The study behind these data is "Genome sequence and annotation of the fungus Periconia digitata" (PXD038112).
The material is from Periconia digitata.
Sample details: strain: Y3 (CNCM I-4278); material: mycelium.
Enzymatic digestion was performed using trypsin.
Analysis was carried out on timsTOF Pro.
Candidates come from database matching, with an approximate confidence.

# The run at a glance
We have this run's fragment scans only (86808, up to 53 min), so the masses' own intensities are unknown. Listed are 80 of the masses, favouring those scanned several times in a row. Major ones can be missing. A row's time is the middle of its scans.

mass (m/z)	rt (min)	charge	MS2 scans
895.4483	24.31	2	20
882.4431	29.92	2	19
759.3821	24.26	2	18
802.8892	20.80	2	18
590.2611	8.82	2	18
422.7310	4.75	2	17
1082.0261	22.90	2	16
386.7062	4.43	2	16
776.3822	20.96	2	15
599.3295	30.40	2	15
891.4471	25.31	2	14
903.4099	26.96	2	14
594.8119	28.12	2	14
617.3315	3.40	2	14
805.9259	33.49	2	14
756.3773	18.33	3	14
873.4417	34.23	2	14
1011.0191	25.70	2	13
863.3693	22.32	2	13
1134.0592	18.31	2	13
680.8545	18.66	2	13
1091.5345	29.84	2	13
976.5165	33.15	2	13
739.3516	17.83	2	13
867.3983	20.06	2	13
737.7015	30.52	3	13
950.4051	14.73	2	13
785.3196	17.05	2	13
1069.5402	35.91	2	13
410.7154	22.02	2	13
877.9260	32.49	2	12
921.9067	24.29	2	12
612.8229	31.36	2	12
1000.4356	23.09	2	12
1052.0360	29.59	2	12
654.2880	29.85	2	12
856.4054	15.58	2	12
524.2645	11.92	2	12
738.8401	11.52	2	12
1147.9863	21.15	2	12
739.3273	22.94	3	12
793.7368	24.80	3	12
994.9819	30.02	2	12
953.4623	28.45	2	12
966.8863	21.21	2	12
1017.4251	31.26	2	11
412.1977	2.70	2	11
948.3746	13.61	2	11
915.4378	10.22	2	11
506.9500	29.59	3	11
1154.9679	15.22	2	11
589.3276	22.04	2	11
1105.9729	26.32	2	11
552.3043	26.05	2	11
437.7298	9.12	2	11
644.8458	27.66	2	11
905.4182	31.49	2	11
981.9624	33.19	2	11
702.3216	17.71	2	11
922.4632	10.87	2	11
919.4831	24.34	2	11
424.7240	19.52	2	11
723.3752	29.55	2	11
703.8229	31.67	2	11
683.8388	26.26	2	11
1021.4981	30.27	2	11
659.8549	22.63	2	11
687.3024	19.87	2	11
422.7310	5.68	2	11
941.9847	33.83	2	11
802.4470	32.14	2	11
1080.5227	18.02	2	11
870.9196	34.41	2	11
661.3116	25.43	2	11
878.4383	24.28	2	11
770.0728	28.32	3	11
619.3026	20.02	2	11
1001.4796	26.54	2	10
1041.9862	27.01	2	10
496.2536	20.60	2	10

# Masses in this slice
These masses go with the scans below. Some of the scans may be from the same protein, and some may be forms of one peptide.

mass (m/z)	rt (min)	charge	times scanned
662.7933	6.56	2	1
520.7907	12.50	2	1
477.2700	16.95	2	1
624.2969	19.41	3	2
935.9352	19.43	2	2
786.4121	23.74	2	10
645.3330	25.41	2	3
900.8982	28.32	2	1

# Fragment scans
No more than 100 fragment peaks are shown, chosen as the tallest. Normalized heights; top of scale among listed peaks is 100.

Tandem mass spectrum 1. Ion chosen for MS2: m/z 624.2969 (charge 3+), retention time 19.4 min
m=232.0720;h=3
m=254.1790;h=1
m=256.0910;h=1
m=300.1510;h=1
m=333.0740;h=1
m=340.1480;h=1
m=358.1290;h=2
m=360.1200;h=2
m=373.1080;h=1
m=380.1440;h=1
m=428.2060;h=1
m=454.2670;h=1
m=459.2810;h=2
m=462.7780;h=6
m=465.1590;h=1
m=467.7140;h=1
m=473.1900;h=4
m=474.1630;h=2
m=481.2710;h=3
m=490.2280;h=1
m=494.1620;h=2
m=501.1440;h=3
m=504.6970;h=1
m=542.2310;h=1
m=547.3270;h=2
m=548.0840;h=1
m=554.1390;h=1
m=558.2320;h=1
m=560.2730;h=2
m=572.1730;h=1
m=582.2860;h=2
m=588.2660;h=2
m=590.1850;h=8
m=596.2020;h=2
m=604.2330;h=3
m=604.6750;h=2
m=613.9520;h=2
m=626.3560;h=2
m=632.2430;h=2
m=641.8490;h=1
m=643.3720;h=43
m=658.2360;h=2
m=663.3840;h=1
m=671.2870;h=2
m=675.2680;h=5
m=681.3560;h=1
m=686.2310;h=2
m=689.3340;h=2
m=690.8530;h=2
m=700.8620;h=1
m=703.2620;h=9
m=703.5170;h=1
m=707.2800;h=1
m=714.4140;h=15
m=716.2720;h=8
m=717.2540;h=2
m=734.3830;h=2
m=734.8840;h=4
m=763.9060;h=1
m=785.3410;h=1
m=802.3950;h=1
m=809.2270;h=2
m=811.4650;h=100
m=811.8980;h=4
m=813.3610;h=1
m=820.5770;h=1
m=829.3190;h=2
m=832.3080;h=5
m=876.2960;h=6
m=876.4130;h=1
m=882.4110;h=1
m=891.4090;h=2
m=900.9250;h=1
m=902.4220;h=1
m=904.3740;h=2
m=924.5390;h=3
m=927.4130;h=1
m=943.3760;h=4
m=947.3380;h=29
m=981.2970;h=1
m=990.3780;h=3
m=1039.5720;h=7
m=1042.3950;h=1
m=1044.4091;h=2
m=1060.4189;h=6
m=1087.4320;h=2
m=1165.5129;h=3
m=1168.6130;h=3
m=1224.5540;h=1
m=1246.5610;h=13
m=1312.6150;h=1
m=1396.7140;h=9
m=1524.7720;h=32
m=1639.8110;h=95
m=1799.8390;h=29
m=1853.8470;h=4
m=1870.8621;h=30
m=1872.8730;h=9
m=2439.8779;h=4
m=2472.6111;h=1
Identified fragments: [(459.2810, "y(4)+"), (643.3720, "y(6)+ +PS"), (714.4140, "y(7)+ +A"), (811.4650, "y(8)+ +P"), (924.5390, "y(9)+ +L"), (462.7780, "y(9)++"), (1039.5720, "y(10)+ +D"), (1168.6130, "y(11)+ +E"), (1396.7140, "y(13)+ +DI"), (734.3830, "y(14)++ +A"), (1524.7720, "y(15)+ +G"), (1639.8110, "y(16)+ +D"), (1799.8390, "y(17)+ +C(cam)"), (232.0720, "b(2)+ +AC(cam)"), (590.1850, "b(6)+"), (703.2620, "b(7)+ +I"), (832.3080, "b(8)+ +E"), (947.3380, "b(9)+ +D"), (1060.4189, "b(10)+ +L"), (626.3560, "y(6)-NH3+"), (454.2670, "y(9)-NH3++"), (811.8980, "y(16)-NH3++"), (891.4090, "y(17)-H2O++"), (572.1730, "b(6)-H2O+"), (1042.3950, "b(10)-H2O+"), (675.2680, "a(7)+"), (1870.8621, "p+"), (300.1510, "ADI internal"), (481.2710, "PAPSK internal")]
Leading candidate: AC(cam)DGADIEDLPAPSKPSK, 99%
Protein: BHLH domain-containing protein (PDIGIT_LOCUS12657, A0A9W4URL4)

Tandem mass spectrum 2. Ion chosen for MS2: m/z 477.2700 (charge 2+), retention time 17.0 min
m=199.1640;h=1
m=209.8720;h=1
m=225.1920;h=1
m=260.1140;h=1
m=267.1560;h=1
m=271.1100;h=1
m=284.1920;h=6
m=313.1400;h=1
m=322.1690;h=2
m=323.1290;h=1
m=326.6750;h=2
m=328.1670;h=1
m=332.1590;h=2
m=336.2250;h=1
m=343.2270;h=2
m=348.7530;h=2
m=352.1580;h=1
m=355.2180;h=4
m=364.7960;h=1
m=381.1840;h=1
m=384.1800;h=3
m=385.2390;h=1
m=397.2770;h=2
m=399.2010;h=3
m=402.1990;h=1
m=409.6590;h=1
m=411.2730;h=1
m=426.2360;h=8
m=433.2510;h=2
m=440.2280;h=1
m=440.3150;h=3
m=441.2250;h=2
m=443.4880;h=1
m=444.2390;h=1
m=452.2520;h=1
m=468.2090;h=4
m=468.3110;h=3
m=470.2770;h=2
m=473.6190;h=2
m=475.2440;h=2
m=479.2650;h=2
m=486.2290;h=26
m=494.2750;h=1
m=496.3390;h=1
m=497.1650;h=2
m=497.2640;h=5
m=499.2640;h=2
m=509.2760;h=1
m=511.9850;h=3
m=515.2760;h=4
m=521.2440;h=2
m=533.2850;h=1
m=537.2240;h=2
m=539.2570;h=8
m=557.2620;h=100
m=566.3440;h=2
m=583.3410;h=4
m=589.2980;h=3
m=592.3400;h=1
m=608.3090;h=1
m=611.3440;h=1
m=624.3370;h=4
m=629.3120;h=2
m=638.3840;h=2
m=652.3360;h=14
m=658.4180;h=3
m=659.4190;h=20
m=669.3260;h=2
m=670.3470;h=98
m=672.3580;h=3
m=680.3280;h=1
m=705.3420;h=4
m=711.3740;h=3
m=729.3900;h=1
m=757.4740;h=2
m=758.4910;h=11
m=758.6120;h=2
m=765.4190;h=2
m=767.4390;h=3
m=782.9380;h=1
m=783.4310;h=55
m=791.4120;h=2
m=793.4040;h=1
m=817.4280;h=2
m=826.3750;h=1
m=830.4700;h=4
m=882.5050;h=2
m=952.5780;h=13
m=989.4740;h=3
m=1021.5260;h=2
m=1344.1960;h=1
Identified fragments: [(328.1670, "y(3)+ +TAH"), (399.2010, "y(4)+ +A"), (486.2290, "y(5)+ +S"), (557.2620, "y(6)+ +A"), (670.3470, "y(7)+ +L"), (783.4310, "y(8)+ +I"), (882.5050, "y(9)+ +V"), (284.1920, "b(3)+ +AVI"), (397.2770, "b(4)+ +L"), (468.3110, "b(5)+ +A"), (381.1840, "y(4)-H2O+"), (468.2090, "y(5)-H2O+"), (539.2570, "y(6)-H2O+"), (652.3360, "y(7)-H2O+"), (326.6750, "y(7)-H2O++"), (765.4190, "y(8)-H2O+"), (385.2390, "ILAS internal")]
Leading candidate: AVILASATAH, 99%
Protein: BHLH domain-containing protein (PDIGIT_LOCUS12657, A0A9W4URL4)

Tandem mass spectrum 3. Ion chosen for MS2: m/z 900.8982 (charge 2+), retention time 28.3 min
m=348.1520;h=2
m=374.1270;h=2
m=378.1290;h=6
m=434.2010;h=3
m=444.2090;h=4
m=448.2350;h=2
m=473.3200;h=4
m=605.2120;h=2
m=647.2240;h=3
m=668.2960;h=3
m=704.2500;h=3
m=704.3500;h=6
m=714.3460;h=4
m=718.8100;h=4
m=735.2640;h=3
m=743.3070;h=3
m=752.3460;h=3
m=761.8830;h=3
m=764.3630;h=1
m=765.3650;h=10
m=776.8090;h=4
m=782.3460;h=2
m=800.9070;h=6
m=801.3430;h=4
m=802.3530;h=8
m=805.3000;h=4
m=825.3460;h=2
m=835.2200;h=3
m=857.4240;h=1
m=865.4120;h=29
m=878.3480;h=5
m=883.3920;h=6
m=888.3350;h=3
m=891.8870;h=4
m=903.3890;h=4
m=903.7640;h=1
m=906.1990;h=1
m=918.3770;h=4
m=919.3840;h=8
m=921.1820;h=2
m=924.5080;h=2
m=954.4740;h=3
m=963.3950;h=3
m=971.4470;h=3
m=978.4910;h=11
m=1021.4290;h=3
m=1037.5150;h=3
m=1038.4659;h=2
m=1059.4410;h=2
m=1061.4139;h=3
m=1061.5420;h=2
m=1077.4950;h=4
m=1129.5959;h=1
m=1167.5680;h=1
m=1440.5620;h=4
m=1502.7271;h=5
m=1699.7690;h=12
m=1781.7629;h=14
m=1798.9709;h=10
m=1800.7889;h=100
Identified fragments: [(764.3630, "y(7)+"), (865.4120, "y(8)+ +T"), (978.4910, "y(9)+ +I"), (348.1520, "b(3)+ +AEF"), (1061.5420, "y(10)-H2O+"), (718.8100, "y(14)-NH3++"), (704.2500, "b(7)-H2O+"), (805.3000, "b(8)-H2O+"), (918.3770, "b(9)-H2O+"), (891.8870, "p-H2O++"), (1800.7889, "p+")]
Leading candidate: AEFDDGSTITGSTASWR, 90%
Protein: Hamartin (PDIGIT_LOCUS5584, A0A9W4UBE1)

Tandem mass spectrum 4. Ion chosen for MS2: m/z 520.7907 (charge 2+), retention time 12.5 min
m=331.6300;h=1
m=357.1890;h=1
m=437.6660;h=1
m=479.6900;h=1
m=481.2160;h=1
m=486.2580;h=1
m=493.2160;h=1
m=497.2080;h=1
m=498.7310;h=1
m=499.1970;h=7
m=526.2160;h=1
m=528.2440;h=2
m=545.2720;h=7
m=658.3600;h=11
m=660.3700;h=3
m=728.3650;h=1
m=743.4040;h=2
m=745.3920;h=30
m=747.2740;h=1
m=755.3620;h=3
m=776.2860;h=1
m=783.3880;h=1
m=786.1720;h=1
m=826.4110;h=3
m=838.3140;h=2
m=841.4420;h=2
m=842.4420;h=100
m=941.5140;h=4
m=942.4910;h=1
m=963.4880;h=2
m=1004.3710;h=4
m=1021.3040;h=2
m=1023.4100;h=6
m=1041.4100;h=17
Identified fragments: [(545.2720, "y(4)+"), (658.3600, "y(5)+ +L"), (745.3920, "y(6)+ +S"), (842.4420, "y(7)+ +P"), (941.5140, "y(8)+ +V"), (528.2440, "y(4)-NH3+"), (728.3650, "y(6)-NH3+")]
Leading candidate: VVPSLQQNR, 99%
Protein: BHLH domain-containing protein (PDIGIT_LOCUS12657, A0A9W4URL4)

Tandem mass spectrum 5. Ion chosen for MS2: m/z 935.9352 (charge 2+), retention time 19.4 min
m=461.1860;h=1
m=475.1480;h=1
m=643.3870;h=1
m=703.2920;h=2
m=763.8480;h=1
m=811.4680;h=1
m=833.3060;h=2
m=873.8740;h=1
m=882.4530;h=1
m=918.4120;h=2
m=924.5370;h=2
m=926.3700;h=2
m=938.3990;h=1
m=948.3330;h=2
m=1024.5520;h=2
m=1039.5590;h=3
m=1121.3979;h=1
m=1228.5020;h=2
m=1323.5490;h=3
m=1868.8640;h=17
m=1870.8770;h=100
The same neutral mass as scan 1, in a different charge state and at about the same time. Recurring here: scan 1's y(6)+, y(8)+, y(9)+ and y(10)+.
Identified fragments: [(643.3870, "y(6)+"), (811.4680, "y(8)+ +PA"), (924.5370, "y(9)+ +L"), (1039.5590, "y(10)+ +D"), (475.1480, "b(5)+"), (1228.5020, "b(12)+"), (1870.8770, "p+")]
Leading candidate: AC(cam)DGADIEDLPAPSKPSK, 60%
Protein: BHLH domain-containing protein (PDIGIT_LOCUS12657, A0A9W4URL4), if the peptide is right

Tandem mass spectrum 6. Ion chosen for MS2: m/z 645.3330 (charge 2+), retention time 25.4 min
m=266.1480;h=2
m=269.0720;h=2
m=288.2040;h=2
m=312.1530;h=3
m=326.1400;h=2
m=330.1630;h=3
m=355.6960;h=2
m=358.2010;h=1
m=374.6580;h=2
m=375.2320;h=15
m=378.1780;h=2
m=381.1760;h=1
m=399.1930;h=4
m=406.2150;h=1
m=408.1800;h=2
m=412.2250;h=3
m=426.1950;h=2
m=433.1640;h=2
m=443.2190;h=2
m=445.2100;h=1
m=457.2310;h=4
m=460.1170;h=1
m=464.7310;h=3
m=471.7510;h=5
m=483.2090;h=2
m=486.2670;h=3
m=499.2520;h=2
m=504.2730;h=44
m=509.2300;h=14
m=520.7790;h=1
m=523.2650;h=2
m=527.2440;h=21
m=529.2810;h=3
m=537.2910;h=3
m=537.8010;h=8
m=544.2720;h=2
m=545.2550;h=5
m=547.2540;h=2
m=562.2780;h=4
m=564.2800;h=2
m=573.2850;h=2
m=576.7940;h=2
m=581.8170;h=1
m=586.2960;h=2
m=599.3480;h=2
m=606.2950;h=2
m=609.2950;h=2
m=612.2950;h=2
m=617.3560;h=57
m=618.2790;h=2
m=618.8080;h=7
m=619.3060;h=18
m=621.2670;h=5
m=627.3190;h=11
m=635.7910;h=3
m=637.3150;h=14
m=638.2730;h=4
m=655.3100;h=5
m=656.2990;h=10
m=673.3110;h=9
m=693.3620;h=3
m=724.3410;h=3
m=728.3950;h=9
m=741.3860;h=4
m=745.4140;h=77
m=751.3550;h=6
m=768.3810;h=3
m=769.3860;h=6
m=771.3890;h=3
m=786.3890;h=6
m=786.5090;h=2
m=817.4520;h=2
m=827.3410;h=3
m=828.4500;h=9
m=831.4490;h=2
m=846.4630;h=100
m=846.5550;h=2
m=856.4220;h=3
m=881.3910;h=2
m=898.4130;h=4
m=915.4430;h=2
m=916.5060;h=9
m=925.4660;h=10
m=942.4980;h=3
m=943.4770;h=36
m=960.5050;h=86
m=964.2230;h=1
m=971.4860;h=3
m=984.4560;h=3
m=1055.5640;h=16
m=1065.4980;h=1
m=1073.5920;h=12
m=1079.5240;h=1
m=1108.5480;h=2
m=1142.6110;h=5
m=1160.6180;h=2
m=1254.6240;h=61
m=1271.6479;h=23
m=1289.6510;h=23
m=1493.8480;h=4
Identified fragments: [(288.2040, "y(2)+ +LR"), (375.2320, "y(3)+ +S"), (504.2730, "y(4)+ +E"), (617.3560, "y(5)+ +L"), (745.4140, "y(6)+ +Q"), (846.4630, "y(7)+ +T"), (960.5050, "y(8)+ +N"), (1073.5920, "y(9)+ +L"), (537.2910, "y(9)++"), (1160.6180, "y(10)+ +S"), (330.1630, "b(3)+ +ESL"), (545.2550, "b(5)+ +NT"), (673.3110, "b(6)+ +Q"), (786.3890, "b(7)+ +L"), (915.4430, "b(8)+ +E"), (358.2010, "y(3)-NH3+"), (486.2670, "y(4)-H2O+"), (599.3480, "y(5)-H2O+"), (728.3950, "y(6)-NH3+"), (828.4500, "y(7)-H2O+"), (942.4980, "y(8)-H2O+"), (943.4770, "y(8)-NH3+"), (471.7510, "y(8)-H2O++"), (1142.6110, "y(10)-H2O+"), (312.1530, "b(3)-H2O+"), (426.1950, "b(4)-H2O+"), (527.2440, "b(5)-H2O+"), (768.3810, "b(7)-H2O+"), (898.4130, "b(8)-NH3+"), (984.4560, "b(9)-H2O+"), (1289.6510, "p+")]
Leading candidate: ESLNTQLESLR, 99%
Protein: BHLH domain-containing protein (PDIGIT_LOCUS12657, A0A9W4URL4)

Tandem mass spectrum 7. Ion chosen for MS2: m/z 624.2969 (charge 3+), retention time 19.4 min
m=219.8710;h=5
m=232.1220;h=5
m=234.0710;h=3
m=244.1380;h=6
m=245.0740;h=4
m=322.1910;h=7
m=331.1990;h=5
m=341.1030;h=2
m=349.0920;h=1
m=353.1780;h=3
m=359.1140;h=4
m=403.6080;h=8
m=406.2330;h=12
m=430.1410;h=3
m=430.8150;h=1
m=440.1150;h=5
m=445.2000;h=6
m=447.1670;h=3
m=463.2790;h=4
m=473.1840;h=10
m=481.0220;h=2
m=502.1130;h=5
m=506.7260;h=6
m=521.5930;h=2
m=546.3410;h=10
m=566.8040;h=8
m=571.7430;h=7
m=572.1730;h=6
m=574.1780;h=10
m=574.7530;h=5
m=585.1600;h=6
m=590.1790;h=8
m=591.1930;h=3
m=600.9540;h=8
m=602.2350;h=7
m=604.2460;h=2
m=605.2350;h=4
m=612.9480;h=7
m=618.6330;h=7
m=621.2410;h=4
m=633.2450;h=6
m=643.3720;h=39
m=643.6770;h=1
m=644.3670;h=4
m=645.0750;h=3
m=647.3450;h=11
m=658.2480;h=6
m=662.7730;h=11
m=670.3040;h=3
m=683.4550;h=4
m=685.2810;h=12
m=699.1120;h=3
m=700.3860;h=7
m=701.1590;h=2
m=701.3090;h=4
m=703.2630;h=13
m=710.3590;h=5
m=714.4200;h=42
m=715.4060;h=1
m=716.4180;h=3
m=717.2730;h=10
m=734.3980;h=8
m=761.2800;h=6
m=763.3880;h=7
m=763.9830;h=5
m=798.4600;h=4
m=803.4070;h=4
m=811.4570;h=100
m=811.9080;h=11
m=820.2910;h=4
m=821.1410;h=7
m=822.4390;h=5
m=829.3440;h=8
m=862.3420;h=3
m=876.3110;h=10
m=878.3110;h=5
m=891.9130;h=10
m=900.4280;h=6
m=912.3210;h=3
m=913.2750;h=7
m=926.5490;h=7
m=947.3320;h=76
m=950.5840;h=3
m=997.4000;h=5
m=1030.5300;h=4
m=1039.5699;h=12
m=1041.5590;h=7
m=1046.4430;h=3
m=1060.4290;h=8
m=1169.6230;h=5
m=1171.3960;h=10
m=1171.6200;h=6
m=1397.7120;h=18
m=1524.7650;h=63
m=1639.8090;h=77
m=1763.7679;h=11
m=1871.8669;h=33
Same precursor as scan 1 and at about the same time. The peaks in common include scan 1's b(10)+, y(6)+, y(7)+, y(8)+, y(10)+, y(14)++, y(15)+ and y(16)+.
Identified fragments: [(331.1990, "y(3)+ +PSK"), (643.3720, "y(6)+ +PSK"), (322.1910, "y(6)++"), (714.4200, "y(7)+ +A"), (811.4570, "y(8)+ +P"), (406.2330, "y(8)++"), (1039.5699, "y(10)+ +DL"), (734.3980, "y(14)++"), (1524.7650, "y(15)+ +G"), (1639.8090, "y(16)+ +D"), (900.4280, "y(17)++ +C(cam)"), (590.1790, "b(6)+"), (703.2630, "b(7)+ +I"), (947.3320, "b(9)+ +ED"), (1060.4290, "b(10)+ +L"), (811.9080, "y(16)-NH3++"), (891.9130, "y(17)-NH3++"), (572.1730, "b(6)-H2O+"), (618.6330, "p-NH3+++"), (245.0740, "ED internal"), (353.1780, "PAPS internal"), (359.1140, "DGAD internal"), (473.1840, "DIED internal")]
Leading candidate: AC(cam)DGADIEDLPAPSKPSK, 99%
Protein: BHLH domain-containing protein (PDIGIT_LOCUS12657, A0A9W4URL4)

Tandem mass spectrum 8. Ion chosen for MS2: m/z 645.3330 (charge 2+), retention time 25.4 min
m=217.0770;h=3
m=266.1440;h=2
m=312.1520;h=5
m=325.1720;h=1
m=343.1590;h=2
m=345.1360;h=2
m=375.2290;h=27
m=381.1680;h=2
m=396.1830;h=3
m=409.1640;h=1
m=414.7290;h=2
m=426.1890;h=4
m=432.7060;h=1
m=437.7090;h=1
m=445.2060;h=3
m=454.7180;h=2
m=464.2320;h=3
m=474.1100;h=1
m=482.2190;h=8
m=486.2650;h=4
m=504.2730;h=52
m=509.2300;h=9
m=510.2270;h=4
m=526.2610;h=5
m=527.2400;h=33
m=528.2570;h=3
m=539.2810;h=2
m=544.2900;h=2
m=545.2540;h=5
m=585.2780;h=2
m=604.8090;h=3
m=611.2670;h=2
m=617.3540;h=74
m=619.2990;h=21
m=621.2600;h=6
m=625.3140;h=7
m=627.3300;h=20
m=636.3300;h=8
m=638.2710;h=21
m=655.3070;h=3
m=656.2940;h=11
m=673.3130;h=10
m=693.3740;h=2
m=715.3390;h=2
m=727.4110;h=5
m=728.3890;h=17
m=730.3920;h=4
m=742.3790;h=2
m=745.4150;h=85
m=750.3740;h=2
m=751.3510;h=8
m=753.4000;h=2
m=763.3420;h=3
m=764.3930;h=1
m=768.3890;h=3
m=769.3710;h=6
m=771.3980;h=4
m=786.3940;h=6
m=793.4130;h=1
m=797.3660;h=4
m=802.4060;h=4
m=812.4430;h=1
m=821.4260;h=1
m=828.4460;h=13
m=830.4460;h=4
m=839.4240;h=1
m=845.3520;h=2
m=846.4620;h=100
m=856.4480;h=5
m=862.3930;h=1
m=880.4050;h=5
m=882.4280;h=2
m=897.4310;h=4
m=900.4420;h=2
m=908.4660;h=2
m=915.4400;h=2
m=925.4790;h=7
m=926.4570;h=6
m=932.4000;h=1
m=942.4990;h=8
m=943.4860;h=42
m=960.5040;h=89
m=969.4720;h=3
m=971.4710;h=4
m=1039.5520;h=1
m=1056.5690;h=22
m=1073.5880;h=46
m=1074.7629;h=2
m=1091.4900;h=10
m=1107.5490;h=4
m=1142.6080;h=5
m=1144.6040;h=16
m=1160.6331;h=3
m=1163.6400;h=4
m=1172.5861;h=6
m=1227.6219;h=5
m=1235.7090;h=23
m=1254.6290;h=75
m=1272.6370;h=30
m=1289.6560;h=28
The same precursor as scan 6 and at about the same time. Shared peaks include that scan's y(3)+, y(4)+, y(5)+, y(6)+, y(7)+, y(8)+, y(9)+ and y(10)+.
Identified fragments: [(375.2290, "y(3)+ +SLR"), (504.2730, "y(4)+ +E"), (617.3540, "y(5)+ +L"), (745.4150, "y(6)+ +Q"), (846.4620, "y(7)+ +T"), (960.5040, "y(8)+ +N"), (1073.5880, "y(9)+ +L"), (1160.6331, "y(10)+ +S"), (217.0770, "b(2)+ +ES"), (545.2540, "b(5)+ +LNT"), (673.3130, "b(6)+ +Q"), (786.3940, "b(7)+ +L"), (915.4400, "b(8)+ +E"), (486.2650, "y(4)-H2O+"), (727.4110, "y(6)-H2O+"), (728.3890, "y(6)-NH3+"), (828.4460, "y(7)-H2O+"), (414.7290, "y(7)-H2O++"), (942.4990, "y(8)-H2O+"), (943.4860, "y(8)-NH3+"), (1056.5690, "y(9)-NH3+"), (1142.6080, "y(10)-H2O+"), (312.1520, "b(3)-H2O+"), (426.1890, "b(4)-H2O+"), (527.2400, "b(5)-H2O+"), (655.3070, "b(6)-H2O+"), (656.2940, "b(6)-NH3+"), (768.3890, "b(7)-H2O+"), (769.3710, "b(7)-NH3+"), (897.4310, "b(8)-H2O+"), (636.3300, "p-H2O++"), (1289.6560, "p+")]
Leading candidate: ESLNTQLESLR, 99%
Protein: BHLH domain-containing protein (PDIGIT_LOCUS12657, A0A9W4URL4)

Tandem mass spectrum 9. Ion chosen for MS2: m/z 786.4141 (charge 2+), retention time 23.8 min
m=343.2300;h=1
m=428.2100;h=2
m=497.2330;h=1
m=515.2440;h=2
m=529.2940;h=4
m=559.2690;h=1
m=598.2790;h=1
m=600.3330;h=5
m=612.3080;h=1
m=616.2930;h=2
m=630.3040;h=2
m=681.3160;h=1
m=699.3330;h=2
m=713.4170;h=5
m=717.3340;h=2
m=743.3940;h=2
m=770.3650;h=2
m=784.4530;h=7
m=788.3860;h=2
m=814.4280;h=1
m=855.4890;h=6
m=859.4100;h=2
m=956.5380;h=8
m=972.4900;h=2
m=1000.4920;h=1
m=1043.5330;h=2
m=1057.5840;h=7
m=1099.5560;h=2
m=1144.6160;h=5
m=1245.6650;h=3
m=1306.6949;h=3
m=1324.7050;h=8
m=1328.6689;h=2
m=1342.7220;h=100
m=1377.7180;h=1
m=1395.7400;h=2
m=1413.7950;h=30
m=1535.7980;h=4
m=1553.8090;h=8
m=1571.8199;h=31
Identified fragments: [(600.3330, "y(6)+"), (784.4530, "y(8)+ +LA"), (788.3860, "b(8)+"), (972.4900, "b(10)+ +LA"), (1342.7220, "b(14)+"), (770.3650, "b(8)-H2O+"), (1324.7050, "b(14)-H2O+"), (1571.8199, "p+")]
Leading candidate: NGLSVSETLALLSGNP, 50%
Protein: BHLH domain-containing protein (PDIGIT_LOCUS12657, A0A9W4URL4), if the peptide is right

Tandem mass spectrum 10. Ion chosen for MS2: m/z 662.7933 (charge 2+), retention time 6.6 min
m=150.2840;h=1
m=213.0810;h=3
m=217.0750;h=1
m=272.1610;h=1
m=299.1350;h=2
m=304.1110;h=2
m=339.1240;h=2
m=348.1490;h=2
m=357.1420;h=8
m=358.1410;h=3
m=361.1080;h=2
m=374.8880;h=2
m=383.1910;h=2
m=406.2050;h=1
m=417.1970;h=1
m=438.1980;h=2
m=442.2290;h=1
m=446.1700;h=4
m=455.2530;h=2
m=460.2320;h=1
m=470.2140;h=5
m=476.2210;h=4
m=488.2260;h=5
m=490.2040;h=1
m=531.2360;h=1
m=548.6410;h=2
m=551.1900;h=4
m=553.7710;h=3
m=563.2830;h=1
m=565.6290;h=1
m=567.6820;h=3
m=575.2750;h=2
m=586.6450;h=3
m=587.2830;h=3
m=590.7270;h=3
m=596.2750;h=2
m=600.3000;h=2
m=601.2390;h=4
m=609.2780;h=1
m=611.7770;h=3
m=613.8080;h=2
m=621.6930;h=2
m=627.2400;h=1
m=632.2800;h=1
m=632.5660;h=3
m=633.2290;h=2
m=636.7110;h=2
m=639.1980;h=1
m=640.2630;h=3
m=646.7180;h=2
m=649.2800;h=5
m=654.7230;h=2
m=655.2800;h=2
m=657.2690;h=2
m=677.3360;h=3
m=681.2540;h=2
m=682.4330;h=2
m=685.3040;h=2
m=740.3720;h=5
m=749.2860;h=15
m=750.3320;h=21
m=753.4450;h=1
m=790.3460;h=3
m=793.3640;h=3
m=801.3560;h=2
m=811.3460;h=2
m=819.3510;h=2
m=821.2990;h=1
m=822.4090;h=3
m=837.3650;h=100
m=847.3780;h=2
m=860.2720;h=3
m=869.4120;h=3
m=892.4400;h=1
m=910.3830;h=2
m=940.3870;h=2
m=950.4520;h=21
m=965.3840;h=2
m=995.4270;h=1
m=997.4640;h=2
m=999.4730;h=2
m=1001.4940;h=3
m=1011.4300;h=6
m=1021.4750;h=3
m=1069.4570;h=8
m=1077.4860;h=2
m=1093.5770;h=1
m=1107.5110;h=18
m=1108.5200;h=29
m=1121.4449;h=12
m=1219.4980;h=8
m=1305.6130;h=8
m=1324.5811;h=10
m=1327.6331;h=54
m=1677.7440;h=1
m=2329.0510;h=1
Identified fragments: [(406.2050, "y(4)+"), (649.2800, "y(6)+ +NE"), (750.3320, "y(7)+ +T"), (837.3650, "y(8)+ +S"), (950.4520, "y(9)+ +I"), (1021.4750, "y(10)+ +A"), (1108.5200, "y(11)+ +S"), (304.1110, "b(3)+ +SES"), (488.2260, "b(5)+ +AI"), (575.2750, "b(6)+ +S"), (790.3460, "b(8)+ +TN"), (819.3510, "y(8)-H2O+"), (357.1420, "b(4)-H2O+"), (470.2140, "b(5)-H2O+"), (1324.5811, "p+"), (272.1610, "SAI internal")]
Leading candidate: SESAISTNESSGR, 99%
Protein: BHLH domain-containing protein (PDIGIT_LOCUS12657, A0A9W4URL4)

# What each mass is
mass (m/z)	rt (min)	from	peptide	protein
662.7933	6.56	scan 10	SESAISTNESSGR	BHLH domain-containing protein (A0A9W4URL4)
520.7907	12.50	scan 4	VVPSLQQNR	BHLH domain-containing protein (A0A9W4URL4)
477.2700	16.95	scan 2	AVILASATAH	BHLH domain-containing protein (A0A9W4URL4)
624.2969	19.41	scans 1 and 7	AC(cam)DGADIEDLPAPSKPSK	BHLH domain-containing protein (A0A9W4URL4)
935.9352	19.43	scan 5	AC(cam)DGADIEDLPAPSKPSK (uncertain)	BHLH domain-containing protein (A0A9W4URL4), if the peptide is right
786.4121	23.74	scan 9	NGLSVSETLALLSGNP (only a guess)	BHLH domain-containing protein (A0A9W4URL4), if the peptide is right
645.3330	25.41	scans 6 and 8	ESLNTQLESLR	BHLH domain-containing protein (A0A9W4URL4)
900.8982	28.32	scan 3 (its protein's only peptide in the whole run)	AEFDDGSTITGSTASWR	Hamartin (A0A9W4UBE1) (rests on one peptide)

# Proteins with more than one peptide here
- Scans 1, 2, 4, 6, 7, 8 and 10: 5 peptides of BHLH domain-containing protein (PDIGIT_LOCUS12657, A0A9W4URL4). These scans cover residues 284-296, 342-352 and 354-390 of its 439 residues. Scans 5 and 9 may belong here too.